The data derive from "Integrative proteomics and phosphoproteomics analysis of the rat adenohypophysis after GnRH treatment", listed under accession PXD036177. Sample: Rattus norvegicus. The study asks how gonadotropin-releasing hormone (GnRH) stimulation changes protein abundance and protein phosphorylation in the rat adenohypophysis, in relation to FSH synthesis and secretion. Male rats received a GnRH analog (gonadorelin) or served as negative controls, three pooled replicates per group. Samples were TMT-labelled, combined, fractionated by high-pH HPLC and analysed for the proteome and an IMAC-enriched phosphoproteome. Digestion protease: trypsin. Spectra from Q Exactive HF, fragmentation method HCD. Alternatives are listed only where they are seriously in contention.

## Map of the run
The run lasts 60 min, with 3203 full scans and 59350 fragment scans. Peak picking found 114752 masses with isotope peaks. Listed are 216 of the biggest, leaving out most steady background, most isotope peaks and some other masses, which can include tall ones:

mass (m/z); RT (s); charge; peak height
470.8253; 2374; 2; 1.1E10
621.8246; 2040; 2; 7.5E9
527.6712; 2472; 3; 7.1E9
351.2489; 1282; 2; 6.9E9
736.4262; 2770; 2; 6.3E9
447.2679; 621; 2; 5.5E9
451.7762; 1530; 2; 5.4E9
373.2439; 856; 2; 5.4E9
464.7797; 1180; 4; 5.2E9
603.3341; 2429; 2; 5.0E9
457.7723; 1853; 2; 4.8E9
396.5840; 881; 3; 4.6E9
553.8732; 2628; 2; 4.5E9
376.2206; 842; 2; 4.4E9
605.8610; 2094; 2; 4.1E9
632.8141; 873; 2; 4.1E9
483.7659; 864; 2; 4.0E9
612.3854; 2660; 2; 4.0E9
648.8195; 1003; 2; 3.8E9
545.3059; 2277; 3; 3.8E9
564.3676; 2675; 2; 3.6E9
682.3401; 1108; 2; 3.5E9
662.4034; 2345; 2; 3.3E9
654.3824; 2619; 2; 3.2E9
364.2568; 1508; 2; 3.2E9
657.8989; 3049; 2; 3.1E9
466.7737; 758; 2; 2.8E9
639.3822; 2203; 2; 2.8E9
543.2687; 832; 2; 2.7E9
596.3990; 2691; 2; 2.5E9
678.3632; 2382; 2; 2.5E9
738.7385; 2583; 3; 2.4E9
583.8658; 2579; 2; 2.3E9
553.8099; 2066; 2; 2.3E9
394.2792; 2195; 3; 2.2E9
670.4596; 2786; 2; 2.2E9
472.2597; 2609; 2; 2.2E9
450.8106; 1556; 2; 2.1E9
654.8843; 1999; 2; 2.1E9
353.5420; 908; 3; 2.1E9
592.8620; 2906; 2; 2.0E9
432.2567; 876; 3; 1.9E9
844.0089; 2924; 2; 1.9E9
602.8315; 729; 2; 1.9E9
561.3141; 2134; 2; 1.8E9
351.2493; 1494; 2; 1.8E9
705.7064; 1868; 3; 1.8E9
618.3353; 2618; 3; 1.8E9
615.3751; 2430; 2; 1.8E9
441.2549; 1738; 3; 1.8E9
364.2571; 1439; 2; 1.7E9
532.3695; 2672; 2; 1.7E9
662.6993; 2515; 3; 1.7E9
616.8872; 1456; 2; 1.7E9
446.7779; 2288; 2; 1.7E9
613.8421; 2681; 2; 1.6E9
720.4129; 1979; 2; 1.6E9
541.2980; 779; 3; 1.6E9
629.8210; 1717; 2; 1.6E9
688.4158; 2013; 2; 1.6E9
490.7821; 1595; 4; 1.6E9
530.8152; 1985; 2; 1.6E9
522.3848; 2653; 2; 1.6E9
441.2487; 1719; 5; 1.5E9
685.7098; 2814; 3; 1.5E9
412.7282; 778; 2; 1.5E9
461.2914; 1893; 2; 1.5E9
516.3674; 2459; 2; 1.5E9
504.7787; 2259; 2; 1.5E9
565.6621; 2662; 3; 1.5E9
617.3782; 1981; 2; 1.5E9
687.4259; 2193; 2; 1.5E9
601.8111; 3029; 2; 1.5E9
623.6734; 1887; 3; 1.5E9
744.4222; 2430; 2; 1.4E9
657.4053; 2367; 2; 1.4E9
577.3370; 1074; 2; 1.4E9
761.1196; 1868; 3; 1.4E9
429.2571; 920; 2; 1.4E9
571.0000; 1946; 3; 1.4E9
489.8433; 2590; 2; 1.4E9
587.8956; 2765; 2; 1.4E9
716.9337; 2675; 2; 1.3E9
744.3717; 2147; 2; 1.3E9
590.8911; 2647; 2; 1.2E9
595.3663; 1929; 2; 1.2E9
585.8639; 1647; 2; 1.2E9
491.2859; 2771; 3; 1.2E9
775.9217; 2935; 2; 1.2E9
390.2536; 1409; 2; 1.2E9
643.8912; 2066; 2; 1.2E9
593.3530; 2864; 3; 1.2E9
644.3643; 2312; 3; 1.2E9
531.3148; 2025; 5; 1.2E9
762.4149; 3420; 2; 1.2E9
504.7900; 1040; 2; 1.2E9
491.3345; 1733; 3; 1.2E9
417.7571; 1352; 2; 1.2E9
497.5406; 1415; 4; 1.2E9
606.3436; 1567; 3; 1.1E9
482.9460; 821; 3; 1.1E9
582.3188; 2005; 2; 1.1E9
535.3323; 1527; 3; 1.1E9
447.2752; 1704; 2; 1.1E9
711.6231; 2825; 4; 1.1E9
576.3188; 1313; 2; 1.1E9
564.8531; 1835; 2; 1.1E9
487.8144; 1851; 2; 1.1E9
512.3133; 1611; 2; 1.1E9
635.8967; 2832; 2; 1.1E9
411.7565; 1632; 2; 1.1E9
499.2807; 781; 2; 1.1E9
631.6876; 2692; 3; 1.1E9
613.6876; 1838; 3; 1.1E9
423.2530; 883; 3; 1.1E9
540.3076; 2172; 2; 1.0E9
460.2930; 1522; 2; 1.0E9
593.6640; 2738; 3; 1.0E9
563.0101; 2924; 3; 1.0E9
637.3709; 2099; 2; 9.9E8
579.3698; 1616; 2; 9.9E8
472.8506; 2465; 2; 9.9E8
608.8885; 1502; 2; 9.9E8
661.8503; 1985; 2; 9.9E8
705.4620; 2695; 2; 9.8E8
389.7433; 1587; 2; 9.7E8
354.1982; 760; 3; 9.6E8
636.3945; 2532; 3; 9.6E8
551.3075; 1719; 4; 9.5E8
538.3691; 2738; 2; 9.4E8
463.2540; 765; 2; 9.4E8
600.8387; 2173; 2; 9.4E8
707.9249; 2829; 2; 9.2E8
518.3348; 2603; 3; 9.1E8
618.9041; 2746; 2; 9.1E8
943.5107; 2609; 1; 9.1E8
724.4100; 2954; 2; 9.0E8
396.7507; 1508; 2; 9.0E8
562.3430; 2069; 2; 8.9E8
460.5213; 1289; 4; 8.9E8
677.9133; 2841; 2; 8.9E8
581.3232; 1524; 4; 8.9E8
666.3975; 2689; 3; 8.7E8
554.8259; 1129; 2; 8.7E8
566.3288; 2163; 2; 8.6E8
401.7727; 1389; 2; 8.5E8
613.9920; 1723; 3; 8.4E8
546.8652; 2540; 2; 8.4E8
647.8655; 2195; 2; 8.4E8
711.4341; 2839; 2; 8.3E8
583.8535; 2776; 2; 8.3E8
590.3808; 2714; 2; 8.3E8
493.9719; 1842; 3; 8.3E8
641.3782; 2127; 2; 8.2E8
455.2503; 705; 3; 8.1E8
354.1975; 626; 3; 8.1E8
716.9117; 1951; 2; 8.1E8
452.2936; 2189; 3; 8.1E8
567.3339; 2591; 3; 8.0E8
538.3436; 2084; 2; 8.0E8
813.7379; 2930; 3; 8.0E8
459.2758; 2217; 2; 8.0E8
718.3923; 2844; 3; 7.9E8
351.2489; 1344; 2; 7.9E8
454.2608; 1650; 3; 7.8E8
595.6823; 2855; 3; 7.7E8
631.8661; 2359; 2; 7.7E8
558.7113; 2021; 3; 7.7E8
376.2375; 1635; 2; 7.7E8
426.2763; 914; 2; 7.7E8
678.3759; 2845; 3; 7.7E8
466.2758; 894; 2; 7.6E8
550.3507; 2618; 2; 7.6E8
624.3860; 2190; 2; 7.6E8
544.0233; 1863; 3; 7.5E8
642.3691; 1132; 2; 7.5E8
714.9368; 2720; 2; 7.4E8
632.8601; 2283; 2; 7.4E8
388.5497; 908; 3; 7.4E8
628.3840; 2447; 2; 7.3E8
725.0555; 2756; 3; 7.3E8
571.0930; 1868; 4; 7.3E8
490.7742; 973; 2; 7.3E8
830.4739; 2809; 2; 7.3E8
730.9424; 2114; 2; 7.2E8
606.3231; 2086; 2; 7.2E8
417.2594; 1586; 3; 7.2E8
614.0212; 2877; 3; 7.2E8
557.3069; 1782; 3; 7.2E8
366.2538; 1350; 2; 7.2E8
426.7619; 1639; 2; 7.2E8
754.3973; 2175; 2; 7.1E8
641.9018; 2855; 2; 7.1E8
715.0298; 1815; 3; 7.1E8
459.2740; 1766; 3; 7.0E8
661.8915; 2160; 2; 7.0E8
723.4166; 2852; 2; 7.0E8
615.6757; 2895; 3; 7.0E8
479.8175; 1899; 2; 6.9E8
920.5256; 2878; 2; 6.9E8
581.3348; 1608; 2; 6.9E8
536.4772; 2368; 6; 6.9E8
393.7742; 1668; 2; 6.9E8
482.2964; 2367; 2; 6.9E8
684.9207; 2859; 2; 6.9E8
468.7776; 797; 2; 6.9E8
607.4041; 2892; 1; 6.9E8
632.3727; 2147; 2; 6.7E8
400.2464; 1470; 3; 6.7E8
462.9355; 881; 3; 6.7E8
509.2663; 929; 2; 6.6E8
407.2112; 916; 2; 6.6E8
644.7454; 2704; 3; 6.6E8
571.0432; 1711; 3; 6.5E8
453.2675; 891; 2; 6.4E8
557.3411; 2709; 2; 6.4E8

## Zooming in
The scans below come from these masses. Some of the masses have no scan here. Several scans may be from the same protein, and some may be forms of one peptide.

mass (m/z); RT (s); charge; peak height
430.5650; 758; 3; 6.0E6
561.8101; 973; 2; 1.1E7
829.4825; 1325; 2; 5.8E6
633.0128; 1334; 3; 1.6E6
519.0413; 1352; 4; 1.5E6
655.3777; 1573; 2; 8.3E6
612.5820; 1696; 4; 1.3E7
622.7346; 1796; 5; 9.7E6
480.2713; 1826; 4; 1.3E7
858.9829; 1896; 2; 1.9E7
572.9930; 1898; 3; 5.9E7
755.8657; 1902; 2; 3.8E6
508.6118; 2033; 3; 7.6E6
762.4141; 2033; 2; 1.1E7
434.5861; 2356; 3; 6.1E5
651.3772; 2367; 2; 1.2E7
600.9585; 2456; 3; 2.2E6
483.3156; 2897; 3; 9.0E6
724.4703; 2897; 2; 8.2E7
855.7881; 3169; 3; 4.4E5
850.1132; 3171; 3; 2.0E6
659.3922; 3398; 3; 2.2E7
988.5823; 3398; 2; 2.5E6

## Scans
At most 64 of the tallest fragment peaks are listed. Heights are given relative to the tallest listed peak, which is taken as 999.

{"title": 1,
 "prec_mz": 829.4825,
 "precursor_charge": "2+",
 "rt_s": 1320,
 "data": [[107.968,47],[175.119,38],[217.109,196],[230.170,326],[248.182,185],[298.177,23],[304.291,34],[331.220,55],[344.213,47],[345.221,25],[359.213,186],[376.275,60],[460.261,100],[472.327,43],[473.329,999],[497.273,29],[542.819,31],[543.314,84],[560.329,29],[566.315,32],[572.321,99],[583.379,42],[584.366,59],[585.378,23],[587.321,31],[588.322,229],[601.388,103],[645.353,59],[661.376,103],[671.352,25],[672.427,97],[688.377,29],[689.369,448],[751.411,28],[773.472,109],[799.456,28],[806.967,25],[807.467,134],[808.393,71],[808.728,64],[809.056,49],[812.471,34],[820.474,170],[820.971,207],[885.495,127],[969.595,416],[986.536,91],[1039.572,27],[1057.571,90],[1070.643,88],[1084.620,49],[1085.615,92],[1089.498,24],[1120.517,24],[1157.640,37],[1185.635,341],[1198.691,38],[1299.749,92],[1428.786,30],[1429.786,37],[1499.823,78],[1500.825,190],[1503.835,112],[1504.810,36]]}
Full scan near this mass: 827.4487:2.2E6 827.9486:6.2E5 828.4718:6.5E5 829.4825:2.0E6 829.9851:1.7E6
Best hit: (tmt)-ETQTPVTAQPK(tmt)
Chance of being right: 99%
Source protein: Cytoplasmic dynein 1 intermediate chain 2 (Dync1i2, Q62871)
Interpreted peaks: 376.275 is y1 | 473.329 is y2 | 601.388 is y3 | 672.427 is y4 | 773.472 is y5 | 969.595 is y7 | 1070.643 is y8 | 1198.691 is y9 | 1299.749 is y10 | 359.213 is b1 | 460.261 is b2 | 588.322 is b3 | 689.369 is b4 | 885.495 is b6 | 986.536 is b7 | 1057.571 is b8 | 1185.635 is b9 | 583.379 is y3-H2O | 584.366 is y3-NH3 | 671.352 is b4-H2O | 1039.572 is b8-H2O | 331.220 is a1 | 560.329 is a3 | 661.376 is a4 | 1157.640 is a9 | 820.474 is p-H2O++ | 820.971 is p-NH3++ | 298.177 is int(TPV) | 497.273 is int(PVTAQ) | 230.170 is tag ion

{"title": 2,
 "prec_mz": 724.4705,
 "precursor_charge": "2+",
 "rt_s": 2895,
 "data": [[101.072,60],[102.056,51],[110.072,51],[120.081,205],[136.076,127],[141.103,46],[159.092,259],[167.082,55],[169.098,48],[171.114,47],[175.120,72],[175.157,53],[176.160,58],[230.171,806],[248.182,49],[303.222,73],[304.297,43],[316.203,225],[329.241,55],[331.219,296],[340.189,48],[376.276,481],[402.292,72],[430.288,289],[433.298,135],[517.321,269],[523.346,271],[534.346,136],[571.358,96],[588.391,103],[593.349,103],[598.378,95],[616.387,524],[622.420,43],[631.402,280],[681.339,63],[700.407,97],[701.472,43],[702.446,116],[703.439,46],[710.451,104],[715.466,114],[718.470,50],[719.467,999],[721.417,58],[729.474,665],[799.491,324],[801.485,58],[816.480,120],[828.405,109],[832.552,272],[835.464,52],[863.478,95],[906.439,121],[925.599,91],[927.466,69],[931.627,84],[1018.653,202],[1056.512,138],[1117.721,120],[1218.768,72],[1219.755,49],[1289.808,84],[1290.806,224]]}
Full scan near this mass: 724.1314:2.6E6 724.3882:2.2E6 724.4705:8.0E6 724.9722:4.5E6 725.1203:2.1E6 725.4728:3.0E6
Best hit: (tmt)-TVSVLPVFK(tmt)
Chance of being right: 99%
Source protein: NHL repeat containing 2 (Nhlrc2, A0ABK0M4I3)
Interpreted peaks: 376.276 is y1 | 523.346 is y2 | 622.420 is y3 | 719.467 is y4 | 832.552 is y5 | 931.627 is y6 | 1018.653 is y7 | 1117.721 is y8 | 331.219 is b1 | 430.288 is b2 | 517.321 is b3 | 616.387 is b4 | 729.474 is b5 | 925.599 is b7 | 702.446 is y4-NH3 | 598.378 is b4-H2O | 303.222 is a1 | 402.292 is a2 | 588.391 is a4 | 715.466 is p-H2O++ | 120.081 is imm(F) | 230.171 is tag ion

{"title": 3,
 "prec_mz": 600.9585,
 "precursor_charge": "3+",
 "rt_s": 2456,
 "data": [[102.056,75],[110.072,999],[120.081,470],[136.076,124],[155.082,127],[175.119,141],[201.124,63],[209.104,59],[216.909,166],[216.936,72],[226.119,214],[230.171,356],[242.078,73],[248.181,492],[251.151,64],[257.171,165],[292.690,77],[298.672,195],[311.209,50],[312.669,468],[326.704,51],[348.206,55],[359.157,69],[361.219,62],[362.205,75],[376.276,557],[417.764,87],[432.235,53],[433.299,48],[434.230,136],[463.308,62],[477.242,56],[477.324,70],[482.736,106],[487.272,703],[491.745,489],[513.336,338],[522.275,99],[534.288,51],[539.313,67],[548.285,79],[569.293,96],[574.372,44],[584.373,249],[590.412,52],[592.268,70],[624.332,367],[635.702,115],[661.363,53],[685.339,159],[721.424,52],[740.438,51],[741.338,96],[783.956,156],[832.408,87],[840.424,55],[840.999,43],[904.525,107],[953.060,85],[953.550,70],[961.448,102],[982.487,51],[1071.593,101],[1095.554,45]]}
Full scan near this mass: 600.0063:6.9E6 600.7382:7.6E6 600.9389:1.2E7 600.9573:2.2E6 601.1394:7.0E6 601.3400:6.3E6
Best hit: (tmt)-YEYFEVGDHWAR
Chance of being right: 99%
Source protein: Hepatocyte growth factor activator serine protease (Hgfac, F7ELL4)
Interpreted peaks: 175.119 is y1 | 432.235 is y3 | 569.293 is y4 | 741.338 is y6 | 522.275 is b2 | 685.339 is b3 | 832.408 is b4 | 961.448 is b5 | 102.056 is imm(E) | 110.072 is imm(H) | 120.081 is imm(F) | 136.076 is imm(Y) | 230.171 is tag ion

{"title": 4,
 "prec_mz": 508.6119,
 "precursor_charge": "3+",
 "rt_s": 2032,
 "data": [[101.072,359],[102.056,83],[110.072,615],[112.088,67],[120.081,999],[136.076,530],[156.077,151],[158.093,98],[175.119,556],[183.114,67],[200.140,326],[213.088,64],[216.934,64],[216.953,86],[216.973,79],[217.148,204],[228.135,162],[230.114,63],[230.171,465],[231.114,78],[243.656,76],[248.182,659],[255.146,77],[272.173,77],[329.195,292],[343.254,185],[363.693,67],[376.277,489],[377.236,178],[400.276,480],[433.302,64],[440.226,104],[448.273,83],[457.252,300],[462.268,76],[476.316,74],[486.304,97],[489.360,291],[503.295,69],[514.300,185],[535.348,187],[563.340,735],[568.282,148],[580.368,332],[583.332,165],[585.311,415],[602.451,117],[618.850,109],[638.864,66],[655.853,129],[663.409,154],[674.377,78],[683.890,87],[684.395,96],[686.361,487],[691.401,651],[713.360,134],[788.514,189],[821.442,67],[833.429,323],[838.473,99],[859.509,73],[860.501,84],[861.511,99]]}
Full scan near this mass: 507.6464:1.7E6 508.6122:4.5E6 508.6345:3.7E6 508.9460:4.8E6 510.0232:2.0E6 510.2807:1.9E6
Best hit: (tmt)-LGYQFTQQGPR
Chance of being right: 99%
Source protein: Tropomodulin 3 (Tmod3, F7F0R0)
Interpreted peaks: 175.119 is y1 | 272.173 is y2 | 329.195 is y3 | 457.252 is y4 | 585.311 is y5 | 686.361 is y6 | 833.429 is y7 | 343.254 is b1 | 400.276 is b2 | 563.340 is b3 | 691.401 is b4 | 838.473 is b5 | 158.093 is y1-NH3 | 255.146 is y2-NH3 | 440.226 is y4-NH3 | 568.282 is y5-NH3 | 674.377 is b4-NH3 | 821.442 is b5-NH3 | 535.348 is a3 | 663.409 is a4 | 230.114 is int(TQ) | 101.072 is imm(Q) | 112.088 is imm(R-NH3) | 120.081 is imm(F) | 136.076 is imm(Y) | 230.171 is tag ion

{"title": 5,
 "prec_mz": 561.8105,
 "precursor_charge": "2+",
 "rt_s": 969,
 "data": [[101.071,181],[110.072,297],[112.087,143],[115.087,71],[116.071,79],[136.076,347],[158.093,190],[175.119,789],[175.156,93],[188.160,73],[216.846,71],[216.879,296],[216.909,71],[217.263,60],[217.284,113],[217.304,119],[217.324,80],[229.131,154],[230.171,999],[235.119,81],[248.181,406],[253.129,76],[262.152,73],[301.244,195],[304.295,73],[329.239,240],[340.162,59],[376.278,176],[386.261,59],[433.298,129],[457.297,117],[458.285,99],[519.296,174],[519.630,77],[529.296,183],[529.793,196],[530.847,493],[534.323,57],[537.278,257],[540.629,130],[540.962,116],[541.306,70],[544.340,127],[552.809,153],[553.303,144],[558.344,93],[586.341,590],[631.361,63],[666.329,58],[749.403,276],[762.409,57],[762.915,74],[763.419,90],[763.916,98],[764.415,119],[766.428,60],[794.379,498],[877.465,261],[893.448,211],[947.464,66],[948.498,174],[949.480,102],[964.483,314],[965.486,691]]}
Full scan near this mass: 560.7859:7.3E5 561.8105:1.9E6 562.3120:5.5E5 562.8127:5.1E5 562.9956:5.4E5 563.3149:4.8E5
Best hit: (tmt)-VGAEYQAR
Chance of being right: 99%
Source protein: Rcor3 protein (Rcor3, B5DFE7)
Interpreted peaks: 175.119 is y1 | 537.278 is y4 | 794.379 is y7 | 329.239 is b1 | 386.261 is b2 | 457.297 is b3 | 586.341 is b4 | 749.403 is b5 | 877.465 is b6 | 948.498 is b7 | 158.093 is y1-NH3 | 229.131 is y2-NH3 | 301.244 is a1 | 558.344 is a4 | 552.809 is p-H2O++ | 101.071 is imm(Q) | 112.087 is imm(R-NH3) | 136.076 is imm(Y) | 230.171 is tag ion

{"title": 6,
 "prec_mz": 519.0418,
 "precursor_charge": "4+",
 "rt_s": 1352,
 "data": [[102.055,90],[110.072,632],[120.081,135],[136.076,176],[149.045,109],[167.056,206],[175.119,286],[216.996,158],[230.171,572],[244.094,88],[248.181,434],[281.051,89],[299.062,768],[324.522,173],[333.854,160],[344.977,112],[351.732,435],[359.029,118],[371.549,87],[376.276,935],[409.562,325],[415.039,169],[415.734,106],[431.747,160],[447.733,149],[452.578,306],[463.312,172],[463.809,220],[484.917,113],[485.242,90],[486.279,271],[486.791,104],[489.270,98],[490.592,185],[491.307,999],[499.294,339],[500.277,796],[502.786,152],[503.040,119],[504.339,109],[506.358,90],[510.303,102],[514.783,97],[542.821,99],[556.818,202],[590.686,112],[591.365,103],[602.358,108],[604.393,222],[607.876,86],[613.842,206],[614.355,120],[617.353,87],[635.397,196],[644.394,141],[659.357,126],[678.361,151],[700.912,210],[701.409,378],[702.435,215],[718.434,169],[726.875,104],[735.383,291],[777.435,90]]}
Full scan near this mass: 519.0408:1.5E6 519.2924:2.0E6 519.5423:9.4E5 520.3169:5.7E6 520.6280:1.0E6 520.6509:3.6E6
Best hit: (tmt)-K(tmt)N(deam)C(cam)HLNENIDK(tmt)
Chance of being right: 99%
Source protein: Isopentenyl-diphosphate Delta-isomerase 1 (Idi1, O35760)
Interpreted peaks: 376.276 is y1 | 491.307 is y2 | 604.393 is y3 | 718.434 is y4 | 351.732 is b2++ | 431.747 is b3++ | 500.277 is b4++ | 333.854 is b4+++ | 556.818 is b5++ | 371.549 is b5+++ | 613.842 is b6++ | 409.562 is b6+++ | 678.361 is b7++ | 452.578 is b7+++ | 735.383 is b8++ | 490.592 is b8+++ | 701.409 is y4-NH3 | 726.875 is b8-NH3++ | 514.783 is p-NH3++++ | 244.094 is int(NE) | 102.055 is imm(E) | 110.072 is imm(H) | 230.171 is tag ion

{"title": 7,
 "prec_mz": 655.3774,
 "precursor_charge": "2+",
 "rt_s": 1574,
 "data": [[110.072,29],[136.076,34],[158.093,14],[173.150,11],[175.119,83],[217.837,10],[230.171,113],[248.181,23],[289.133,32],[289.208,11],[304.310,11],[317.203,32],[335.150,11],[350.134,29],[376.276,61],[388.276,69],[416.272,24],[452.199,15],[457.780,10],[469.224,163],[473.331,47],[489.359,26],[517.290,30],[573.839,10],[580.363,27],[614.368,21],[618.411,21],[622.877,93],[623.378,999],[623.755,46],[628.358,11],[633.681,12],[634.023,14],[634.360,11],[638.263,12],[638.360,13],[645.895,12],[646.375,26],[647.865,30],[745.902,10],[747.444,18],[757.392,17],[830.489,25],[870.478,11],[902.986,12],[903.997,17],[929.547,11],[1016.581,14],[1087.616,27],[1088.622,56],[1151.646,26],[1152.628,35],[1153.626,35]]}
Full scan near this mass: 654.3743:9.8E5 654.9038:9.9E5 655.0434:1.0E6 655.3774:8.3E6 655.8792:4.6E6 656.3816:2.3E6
Best hit: (tmt)-SVM(ox)EELK(tmt)
Chance of being right: 90%
Source protein: Protein mago nashi homolog (Magoh, Q27W02)
Interpreted peaks: 376.276 is y1 | 489.359 is y2 | 618.411 is y3 | 747.444 is y4 | 317.203 is b1 | 416.272 is b2 | 830.489 is y5-CH4SO | 929.547 is y6-CH4SO | 757.392 is b5-CH4SO | 870.478 is b6-CH4SO | 289.208 is a1 | 388.276 is a2 | 623.378 is p-CH4SO++ | 646.375 is p-H2O++ | 230.171 is tag ion

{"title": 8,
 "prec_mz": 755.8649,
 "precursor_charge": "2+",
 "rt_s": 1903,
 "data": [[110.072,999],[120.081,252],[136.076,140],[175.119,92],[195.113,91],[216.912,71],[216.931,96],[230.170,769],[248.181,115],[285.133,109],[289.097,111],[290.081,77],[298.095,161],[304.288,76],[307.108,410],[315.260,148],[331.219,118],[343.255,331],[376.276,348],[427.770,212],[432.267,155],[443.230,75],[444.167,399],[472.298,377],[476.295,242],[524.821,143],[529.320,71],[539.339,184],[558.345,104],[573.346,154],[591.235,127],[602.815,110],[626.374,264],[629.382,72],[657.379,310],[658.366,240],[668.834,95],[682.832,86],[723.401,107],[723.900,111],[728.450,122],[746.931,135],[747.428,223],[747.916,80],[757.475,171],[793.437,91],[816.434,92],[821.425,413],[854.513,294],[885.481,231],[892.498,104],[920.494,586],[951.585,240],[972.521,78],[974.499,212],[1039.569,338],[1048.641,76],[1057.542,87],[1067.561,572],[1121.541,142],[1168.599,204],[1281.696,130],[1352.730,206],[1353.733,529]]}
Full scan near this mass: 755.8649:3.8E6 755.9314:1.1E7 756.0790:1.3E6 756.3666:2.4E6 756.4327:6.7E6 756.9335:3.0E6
Best hit: (tmt)-TTPEYVFHC(cam)Q
Chance of being right: 99%
Source protein: Cytoplasmic dynein 1 intermediate chain 2 (Dync1i2, Q62871) (or a close relative)
Interpreted peaks: 307.108 is y2 | 444.167 is y3 | 591.235 is y4 | 331.219 is b1 | 432.267 is b2 | 529.320 is b3 | 658.366 is b4 | 821.425 is b5 | 920.494 is b6 | 1067.561 is b7 | 602.815 is b8++ | 682.832 is b9++ | 289.097 is y2-H2O | 290.081 is y2-NH3 | 892.498 is a6 | 1039.569 is a7 | 110.072 is imm(H) | 120.081 is imm(F) | 136.076 is imm(Y) | 230.170 is tag ion

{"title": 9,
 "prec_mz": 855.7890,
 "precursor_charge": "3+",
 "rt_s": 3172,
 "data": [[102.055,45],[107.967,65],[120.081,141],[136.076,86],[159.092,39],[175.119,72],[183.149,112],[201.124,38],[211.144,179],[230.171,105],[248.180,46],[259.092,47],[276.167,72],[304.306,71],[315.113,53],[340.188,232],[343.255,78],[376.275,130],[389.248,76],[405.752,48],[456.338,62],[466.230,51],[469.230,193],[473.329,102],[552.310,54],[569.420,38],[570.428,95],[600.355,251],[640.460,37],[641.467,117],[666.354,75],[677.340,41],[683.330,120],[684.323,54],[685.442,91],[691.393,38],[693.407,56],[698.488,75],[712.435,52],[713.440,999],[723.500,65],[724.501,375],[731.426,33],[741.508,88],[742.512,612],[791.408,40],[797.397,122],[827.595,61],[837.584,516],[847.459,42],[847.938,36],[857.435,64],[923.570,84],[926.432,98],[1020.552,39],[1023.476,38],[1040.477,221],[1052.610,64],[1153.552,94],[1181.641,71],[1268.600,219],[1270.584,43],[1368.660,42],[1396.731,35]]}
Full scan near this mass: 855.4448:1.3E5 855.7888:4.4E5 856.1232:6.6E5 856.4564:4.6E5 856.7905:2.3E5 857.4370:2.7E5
Best hit: (tmt)-AELGIP(ox)LEEVDLNEMNYLTR as its M+1 isotope
Chance of being right: 85%
Source protein: Isopentenyl-diphosphate Delta-isomerase 1 (Idi1, O35760)
Interpreted peaks: 175.119 is y1 | 276.167 is y2 | 389.248 is y3 | 552.310 is y4 | 666.354 is y5 | 797.397 is y6 | 926.432 is y7 | 1040.477 is y8 | 1153.552 is y9 | 1268.600 is y10 | 684.323 is y11++ | 600.355 is b4 | 713.440 is b5 | 1023.476 is y8-NH3 | 685.442 is a5 | 102.055 is imm(E) | 136.076 is imm(Y) | 230.171 is tag ion

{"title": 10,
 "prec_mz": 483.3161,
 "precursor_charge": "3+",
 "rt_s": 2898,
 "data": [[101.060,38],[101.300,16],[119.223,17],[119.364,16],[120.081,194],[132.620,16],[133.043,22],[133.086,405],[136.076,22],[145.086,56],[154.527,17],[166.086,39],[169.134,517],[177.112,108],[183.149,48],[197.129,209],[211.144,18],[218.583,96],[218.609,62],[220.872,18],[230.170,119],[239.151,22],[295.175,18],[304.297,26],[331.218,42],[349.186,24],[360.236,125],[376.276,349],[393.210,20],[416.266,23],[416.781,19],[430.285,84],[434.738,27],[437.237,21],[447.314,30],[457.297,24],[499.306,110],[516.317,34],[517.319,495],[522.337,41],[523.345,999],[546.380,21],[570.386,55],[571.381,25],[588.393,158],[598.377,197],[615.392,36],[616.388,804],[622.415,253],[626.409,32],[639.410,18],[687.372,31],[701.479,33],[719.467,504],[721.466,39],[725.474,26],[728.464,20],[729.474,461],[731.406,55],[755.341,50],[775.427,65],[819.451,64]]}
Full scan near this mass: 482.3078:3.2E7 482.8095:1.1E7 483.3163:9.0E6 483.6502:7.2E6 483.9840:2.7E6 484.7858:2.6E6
The same neutral mass as scan 2, at another charge and at about the same time. Recurring here: that scan's b2, b3, b4, b5, y1, y2, y3 and y4.
Best hit: (tmt)-TVSVLPVFK(tmt)
Chance of being right: 99%
Source protein: NHL repeat containing 2 (Nhlrc2, A0ABK0M4I3)
Interpreted peaks: 376.276 is y1 | 523.345 is y2 | 622.415 is y3 | 719.467 is y4 | 360.236 is y4++ | 416.781 is y5++ | 331.218 is b1 | 430.285 is b2 | 517.319 is b3 | 616.388 is b4 | 729.474 is b5 | 499.306 is b3-H2O | 598.377 is b4-H2O | 588.393 is a4 | 701.479 is a5 | 169.134 is int(PV-CO) | 183.149 is int(LP-CO) | 197.129 is int(PV) | 211.144 is int(LP) | 120.081 is imm(F) | 230.170 is tag ion

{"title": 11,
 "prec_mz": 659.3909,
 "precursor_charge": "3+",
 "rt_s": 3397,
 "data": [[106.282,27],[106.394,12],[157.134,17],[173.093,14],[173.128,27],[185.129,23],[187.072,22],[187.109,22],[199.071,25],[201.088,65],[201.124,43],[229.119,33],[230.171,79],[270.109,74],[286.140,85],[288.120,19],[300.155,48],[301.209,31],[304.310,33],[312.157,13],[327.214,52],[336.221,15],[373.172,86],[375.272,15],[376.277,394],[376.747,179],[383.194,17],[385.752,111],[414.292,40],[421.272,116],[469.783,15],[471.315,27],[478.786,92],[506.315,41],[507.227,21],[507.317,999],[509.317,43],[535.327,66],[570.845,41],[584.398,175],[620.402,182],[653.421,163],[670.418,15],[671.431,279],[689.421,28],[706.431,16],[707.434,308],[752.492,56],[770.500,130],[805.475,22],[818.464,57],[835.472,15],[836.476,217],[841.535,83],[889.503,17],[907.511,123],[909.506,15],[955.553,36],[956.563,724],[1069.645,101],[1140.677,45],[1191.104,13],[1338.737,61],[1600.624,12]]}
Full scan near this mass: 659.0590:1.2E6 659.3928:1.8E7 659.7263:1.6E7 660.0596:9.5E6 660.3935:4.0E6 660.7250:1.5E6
Best hit: (tmt)-AIGLSVADLAESIMK(tmt)
Chance of being right: 99%
Source protein: L-lactate dehydrogenase A chain (Ldha, P04642)
Interpreted peaks: 376.277 is y1 | 507.317 is y2 | 620.402 is y3 | 707.434 is y4 | 836.476 is y5 | 907.511 is y6 | 301.209 is b1 | 414.292 is b2 | 471.315 is b3 | 584.398 is b4 | 671.431 is b5 | 770.500 is b6 | 841.535 is b7 | 956.563 is b8 | 1069.645 is b9 | 1140.677 is b10 | 689.421 is y4-H2O | 818.464 is y5-H2O | 889.503 is y6-H2O | 653.421 is b5-H2O | 752.492 is b6-H2O | 157.134 is int(LA-CO) | 173.093 is int(AE-CO) | 173.128 is int(LS-CO) | 185.129 is int(LA) | 187.072 is int(AD) | 187.109 is int(SV) | 201.088 is int(AE) | 201.124 is int(LS) | 229.119 is int(DL) | 270.109 is int(AES-H2O) | 286.140 is int(VAD) | 288.120 is int(AES) | 300.155 is int(ADL) | 373.172 is int(SVAD) | 230.171 is tag ion

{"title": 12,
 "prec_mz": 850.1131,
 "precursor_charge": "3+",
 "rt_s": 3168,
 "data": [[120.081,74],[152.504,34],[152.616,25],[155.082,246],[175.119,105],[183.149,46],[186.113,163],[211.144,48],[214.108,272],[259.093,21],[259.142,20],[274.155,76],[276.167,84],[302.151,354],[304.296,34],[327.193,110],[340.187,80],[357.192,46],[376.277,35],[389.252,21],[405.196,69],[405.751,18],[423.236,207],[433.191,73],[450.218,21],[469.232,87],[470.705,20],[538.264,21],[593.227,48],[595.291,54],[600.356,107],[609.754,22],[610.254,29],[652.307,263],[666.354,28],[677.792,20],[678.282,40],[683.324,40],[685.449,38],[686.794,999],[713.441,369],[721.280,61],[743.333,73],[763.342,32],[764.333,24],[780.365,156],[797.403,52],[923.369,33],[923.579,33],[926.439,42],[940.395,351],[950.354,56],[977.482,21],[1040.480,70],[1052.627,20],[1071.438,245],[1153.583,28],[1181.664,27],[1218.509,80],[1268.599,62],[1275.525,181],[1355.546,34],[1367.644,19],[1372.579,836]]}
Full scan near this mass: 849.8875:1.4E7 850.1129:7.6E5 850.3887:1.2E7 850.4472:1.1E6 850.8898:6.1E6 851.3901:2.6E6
Best hit: (tmt)-AELGIPLEEVDLNEMNYLTR
Chance of being right: 99%
Source protein: Isopentenyl-diphosphate Delta-isomerase 1 (Idi1, O35760)
Interpreted peaks: 175.119 is y1 | 276.167 is y2 | 389.252 is y3 | 666.354 is y5 | 797.403 is y6 | 926.439 is y7 | 1040.480 is y8 | 1153.583 is y9 | 1268.599 is y10 | 600.356 is b4 | 713.441 is b5 | 923.579 is b7 | 1052.627 is b8 | 1181.664 is b9 | 259.142 is y2-NH3 | 780.365 is y6-NH3 | 685.449 is a5

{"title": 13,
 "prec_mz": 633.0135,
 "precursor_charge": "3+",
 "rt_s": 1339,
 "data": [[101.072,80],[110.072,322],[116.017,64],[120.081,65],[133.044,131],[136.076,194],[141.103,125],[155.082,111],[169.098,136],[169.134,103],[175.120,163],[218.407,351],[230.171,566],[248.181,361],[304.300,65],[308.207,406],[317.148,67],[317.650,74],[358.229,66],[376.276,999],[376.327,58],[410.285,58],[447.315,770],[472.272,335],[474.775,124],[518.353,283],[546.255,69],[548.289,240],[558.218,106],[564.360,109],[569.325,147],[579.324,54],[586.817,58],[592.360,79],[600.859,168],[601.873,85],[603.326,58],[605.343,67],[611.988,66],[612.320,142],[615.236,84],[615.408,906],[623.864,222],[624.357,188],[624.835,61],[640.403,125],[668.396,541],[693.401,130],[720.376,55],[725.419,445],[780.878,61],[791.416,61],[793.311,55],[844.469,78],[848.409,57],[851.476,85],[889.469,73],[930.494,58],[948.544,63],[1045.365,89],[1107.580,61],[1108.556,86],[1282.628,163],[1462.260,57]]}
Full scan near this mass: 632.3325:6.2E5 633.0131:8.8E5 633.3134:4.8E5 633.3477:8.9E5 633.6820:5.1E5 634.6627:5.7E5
Best hit: (tmt)-QNPVGPGSSGGDPAAK(tmt)
Chance of being right: 99%
Source protein: PRKC apoptosis WT1 regulator protein (Pawr, Q62627)
Interpreted peaks: 376.276 is y1 | 447.315 is y2 | 518.353 is y3 | 615.408 is y4 | 308.207 is y4++ | 844.469 is y7 | 586.817 is y11++ | 358.229 is b1 | 472.272 is b2 | 569.325 is b3 | 668.396 is b4 | 725.419 is b5 | 1282.628 is b12 | 640.403 is a4 | 141.103 is int(PA-CO) | 155.082 is int(GP) | 169.098 is int(PA) | 101.072 is imm(Q) | 230.171 is tag ion

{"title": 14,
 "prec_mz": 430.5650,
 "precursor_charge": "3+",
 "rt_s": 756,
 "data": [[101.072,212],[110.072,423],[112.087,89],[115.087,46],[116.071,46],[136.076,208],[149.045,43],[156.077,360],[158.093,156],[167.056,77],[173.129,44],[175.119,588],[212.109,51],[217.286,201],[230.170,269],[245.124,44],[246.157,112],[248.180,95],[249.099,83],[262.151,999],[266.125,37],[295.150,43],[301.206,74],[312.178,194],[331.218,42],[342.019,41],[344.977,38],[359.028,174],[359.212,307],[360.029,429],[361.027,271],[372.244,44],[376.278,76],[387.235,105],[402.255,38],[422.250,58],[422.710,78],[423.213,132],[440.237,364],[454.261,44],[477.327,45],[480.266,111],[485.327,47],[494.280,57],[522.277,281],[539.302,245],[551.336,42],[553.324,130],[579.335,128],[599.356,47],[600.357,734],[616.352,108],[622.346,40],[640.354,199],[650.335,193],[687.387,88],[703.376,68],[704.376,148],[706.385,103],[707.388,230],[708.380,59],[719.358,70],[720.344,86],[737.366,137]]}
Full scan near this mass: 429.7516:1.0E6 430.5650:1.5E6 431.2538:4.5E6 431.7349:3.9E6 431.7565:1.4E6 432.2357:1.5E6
Best hit: (tmt)-EYQSLQHR
Chance of being right: 99%
Source protein: Rcor3 protein (Rcor3, B5DFE7)
Interpreted peaks: 175.119 is y1 | 312.178 is y2 | 440.237 is y3 | 553.324 is y4 | 640.354 is y5 | 359.212 is b1 | 522.277 is b2 | 650.335 is b3 | 737.366 is b4 | 158.093 is y1-NH3 | 295.150 is y2-NH3 | 423.213 is y3-NH3 | 212.109 is y3-NH3++ | 719.358 is b4-H2O | 720.344 is b4-NH3 | 331.218 is a1 | 494.280 is a2 | 622.346 is a3 | 101.072 is imm(Q) | 110.072 is imm(H) | 112.087 is imm(R-NH3) | 136.076 is imm(Y) | 230.170 is tag ion

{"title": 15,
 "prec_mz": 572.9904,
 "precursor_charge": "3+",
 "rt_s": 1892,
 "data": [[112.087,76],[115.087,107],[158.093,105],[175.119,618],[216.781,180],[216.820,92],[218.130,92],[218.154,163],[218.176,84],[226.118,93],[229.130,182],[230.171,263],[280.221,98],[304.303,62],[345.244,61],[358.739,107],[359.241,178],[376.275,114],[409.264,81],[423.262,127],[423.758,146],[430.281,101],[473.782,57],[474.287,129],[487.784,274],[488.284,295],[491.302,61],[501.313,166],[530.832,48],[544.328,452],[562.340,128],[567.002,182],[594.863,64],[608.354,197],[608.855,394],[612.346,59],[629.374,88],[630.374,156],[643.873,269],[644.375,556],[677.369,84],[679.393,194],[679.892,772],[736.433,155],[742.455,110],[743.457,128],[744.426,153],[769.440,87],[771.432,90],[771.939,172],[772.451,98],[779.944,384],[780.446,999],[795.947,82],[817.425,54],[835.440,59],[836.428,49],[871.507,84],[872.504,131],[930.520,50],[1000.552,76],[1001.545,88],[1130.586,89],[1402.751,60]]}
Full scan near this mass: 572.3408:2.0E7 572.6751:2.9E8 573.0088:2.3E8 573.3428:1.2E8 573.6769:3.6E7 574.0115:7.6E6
Best hit: (tmt)-SLNPQLGTDADK(tmt)
Chance of being right: 90%
Source protein: L-lactate dehydrogenase A chain (Ldha, P04642)
Interpreted peaks: 376.275 is y1 | 491.302 is y2 | 562.340 is y3 | 677.369 is y4 | 835.440 is y6 | 430.281 is b2 | 544.328 is b3 | 769.440 is b5 | 817.425 is y6-H2O | 930.520 is y7-H2O | 230.171 is tag ion

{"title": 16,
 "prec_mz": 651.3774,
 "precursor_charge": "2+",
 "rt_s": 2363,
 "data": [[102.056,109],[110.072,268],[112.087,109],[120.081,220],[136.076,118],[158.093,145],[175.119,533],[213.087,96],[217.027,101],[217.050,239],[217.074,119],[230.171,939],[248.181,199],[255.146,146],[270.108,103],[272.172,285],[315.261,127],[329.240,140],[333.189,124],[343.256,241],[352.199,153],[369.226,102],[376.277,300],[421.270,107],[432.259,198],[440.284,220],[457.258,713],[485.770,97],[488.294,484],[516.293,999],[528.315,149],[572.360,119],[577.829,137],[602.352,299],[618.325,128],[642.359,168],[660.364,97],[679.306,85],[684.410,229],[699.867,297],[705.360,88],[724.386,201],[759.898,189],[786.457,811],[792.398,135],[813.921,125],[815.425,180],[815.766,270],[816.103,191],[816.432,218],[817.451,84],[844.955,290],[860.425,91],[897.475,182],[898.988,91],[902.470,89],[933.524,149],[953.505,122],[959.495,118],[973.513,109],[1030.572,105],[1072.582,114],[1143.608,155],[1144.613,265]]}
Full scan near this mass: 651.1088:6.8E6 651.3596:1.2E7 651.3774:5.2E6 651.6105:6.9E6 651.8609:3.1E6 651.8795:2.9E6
Best hit: (tmt)-ITQVDFPPR
Chance of being right: 99%
Source protein: Cytoplasmic dynein 1 intermediate chain 2 (Dync1i2, Q62871)
Interpreted peaks: 175.119 is y1 | 272.172 is y2 | 369.226 is y3 | 516.293 is y4 | 959.495 is y8 | 343.256 is b1 | 572.360 is b3 | 786.457 is b5 | 933.524 is b6 | 1030.572 is b7 | 158.093 is y1-NH3 | 255.146 is y2-NH3 | 352.199 is y3-NH3 | 315.261 is a1 | 112.087 is imm(R-NH3) | 120.081 is imm(F) | 230.171 is tag ion

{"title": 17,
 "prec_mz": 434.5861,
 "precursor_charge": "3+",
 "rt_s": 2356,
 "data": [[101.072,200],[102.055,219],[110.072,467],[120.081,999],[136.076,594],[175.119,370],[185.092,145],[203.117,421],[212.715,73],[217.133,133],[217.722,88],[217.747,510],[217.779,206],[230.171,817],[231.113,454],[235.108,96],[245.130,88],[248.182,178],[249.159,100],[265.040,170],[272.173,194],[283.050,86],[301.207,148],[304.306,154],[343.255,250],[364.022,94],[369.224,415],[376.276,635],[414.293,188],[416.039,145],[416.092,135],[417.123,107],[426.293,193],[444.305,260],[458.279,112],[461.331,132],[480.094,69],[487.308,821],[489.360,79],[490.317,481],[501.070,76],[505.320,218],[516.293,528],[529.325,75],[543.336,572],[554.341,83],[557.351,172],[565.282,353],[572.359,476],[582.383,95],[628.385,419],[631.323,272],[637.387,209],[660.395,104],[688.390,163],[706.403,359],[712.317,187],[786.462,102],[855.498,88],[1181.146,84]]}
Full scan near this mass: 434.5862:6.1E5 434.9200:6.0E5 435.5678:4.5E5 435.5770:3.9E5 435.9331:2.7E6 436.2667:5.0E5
Same neutral mass as scan 16, at another charge and at about the same time. The peaks in common include scan 16's b1, b3, b5, y1, y2, y3 and y4.
Best hit: (tmt)-ITQVDFPPR
Chance of being right: 99%
Source protein: Cytoplasmic dynein 1 intermediate chain 2 (Dync1i2, Q62871)
Interpreted peaks: 175.119 is y1 | 272.173 is y2 | 369.224 is y3 | 516.293 is y4 | 631.323 is y5 | 343.255 is b1 | 444.305 is b2 | 572.359 is b3 | 786.462 is b5 | 426.293 is b2-H2O | 554.341 is b3-H2O | 101.072 is imm(Q) | 120.081 is imm(F) | 230.171 is tag ion

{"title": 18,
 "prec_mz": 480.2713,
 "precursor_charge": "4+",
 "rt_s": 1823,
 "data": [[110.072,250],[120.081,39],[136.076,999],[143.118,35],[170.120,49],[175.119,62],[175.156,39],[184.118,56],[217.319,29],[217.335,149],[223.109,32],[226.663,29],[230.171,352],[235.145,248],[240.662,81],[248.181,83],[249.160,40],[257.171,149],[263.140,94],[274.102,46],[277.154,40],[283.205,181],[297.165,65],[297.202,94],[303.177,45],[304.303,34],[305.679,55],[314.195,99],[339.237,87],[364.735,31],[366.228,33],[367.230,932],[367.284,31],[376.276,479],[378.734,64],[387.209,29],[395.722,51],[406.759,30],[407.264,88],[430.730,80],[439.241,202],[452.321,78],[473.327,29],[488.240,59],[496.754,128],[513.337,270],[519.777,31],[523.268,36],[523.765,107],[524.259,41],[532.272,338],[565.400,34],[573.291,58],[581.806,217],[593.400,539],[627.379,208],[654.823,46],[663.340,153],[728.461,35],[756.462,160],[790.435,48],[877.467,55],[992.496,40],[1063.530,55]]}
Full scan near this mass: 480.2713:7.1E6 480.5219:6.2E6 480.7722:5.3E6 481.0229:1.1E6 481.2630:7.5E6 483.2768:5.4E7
Best hit: (tmt)-HLLYVADSYNHK(tmt)
Chance of being right: 99%
Source protein: NHL repeat containing 2 (Nhlrc2, A0ABK0M4I3)
Interpreted peaks: 376.276 is y1 | 513.337 is y2 | 257.171 is y2++ | 627.379 is y3 | 314.195 is y3++ | 790.435 is y4 | 395.722 is y4++ | 877.467 is y5 | 439.241 is y5++ | 992.496 is y6 | 496.754 is y6++ | 1063.530 is y7 | 532.272 is y7++ | 581.806 is y8++ | 663.340 is y9++ | 367.230 is b1 | 184.118 is b1++ | 240.662 is b2++ | 593.400 is b3 | 297.202 is b3++ | 756.462 is b4 | 378.734 is b4++ | 305.679 is y3-NH3++ | 387.209 is y4-NH3++ | 430.730 is y5-NH3++ | 488.240 is y6-NH3++ | 523.268 is y7-H2O++ | 523.765 is y7-NH3++ | 573.291 is y8-NH3++ | 654.823 is y9-NH3++ | 339.237 is a1 | 452.321 is a2 | 565.400 is a3 | 235.145 is int(YV-CO) | 249.160 is int(LY-CO) | 263.140 is int(YV) | 274.102 is int(ADS) | 277.154 is int(LY) | 110.072 is imm(H) | 136.076 is imm(Y) | 230.171 is tag ion

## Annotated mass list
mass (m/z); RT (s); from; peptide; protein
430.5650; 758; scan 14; (tmt)-EYQSLQHR; Rcor3
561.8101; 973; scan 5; (tmt)-VGAEYQAR; Rcor3
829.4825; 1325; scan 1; (tmt)-ETQTPVTAQPK(tmt); Dync1i2
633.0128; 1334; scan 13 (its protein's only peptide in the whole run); (tmt)-QNPVGPGSSGGDPAAK(tmt); Pawr (rests on one peptide)
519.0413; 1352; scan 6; (tmt)-K(tmt)N(deam)C(cam)HLNENIDK(tmt); Idi1
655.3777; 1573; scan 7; (tmt)-SVM(ox)EELK(tmt); Magoh
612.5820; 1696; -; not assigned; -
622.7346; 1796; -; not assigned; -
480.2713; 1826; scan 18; (tmt)-HLLYVADSYNHK(tmt); Nhlrc2
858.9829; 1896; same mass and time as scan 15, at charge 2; (tmt)-SLNPQLGTDADK(tmt); Ldha
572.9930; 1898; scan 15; (tmt)-SLNPQLGTDADK(tmt); Ldha
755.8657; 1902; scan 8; (tmt)-TTPEYVFHC(cam)Q; Dync1i2 (or a close relative)
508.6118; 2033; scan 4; (tmt)-LGYQFTQQGPR; Tmod3
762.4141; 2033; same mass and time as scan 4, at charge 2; (tmt)-LGYQFTQQGPR; Tmod3
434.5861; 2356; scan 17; (tmt)-ITQVDFPPR; Dync1i2
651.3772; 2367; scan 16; (tmt)-ITQVDFPPR; Dync1i2
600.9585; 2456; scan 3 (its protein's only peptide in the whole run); (tmt)-YEYFEVGDHWAR; Hgfac (rests on one peptide)
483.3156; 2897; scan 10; (tmt)-TVSVLPVFK(tmt); Nhlrc2
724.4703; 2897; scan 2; (tmt)-TVSVLPVFK(tmt); Nhlrc2
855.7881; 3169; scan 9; (tmt)-AELGIP(ox)LEEVDLNEMNYLTR as its M+1 isotope; Idi1
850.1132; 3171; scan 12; (tmt)-AELGIPLEEVDLNEMNYLTR; Idi1
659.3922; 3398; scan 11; (tmt)-AIGLSVADLAESIMK(tmt); Ldha
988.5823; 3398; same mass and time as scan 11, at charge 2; (tmt)-AIGLSVADLAESIMK(tmt); Ldha

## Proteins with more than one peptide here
- Scans 1, 8, 16 and 17: 3 peptides of Cytoplasmic dynein 1 intermediate chain 2 (Dync1i2, Q62871). These scans cover residues 143-151, 159-169 and 323-332 of its 638 residues. 1 of the peptides could also come from a close relative.
- Scans 2, 10 and 18: 2 peptides of NHL repeat containing 2 (Nhlrc2, A0ABK0M4I3). These scans cover residues 487-498 and 564-572 of its 752 residues.
- Scans 5 and 14: 2 peptides of Rcor3 protein (Rcor3, B5DFE7). These scans cover residues 59-66 and 256-263 of its 551 residues.
- Scans 6, 9 and 12: 2 peptides of Isopentenyl-diphosphate Delta-isomerase 1 (Idi1, O35760). These scans cover residues 37-47 and 114-133 of its 227 residues.
- Scans 11 and 15: 2 peptides of L-lactate dehydrogenase A chain (Ldha, P04642). These scans cover residues 213-224 and 251-265 of its 332 residues.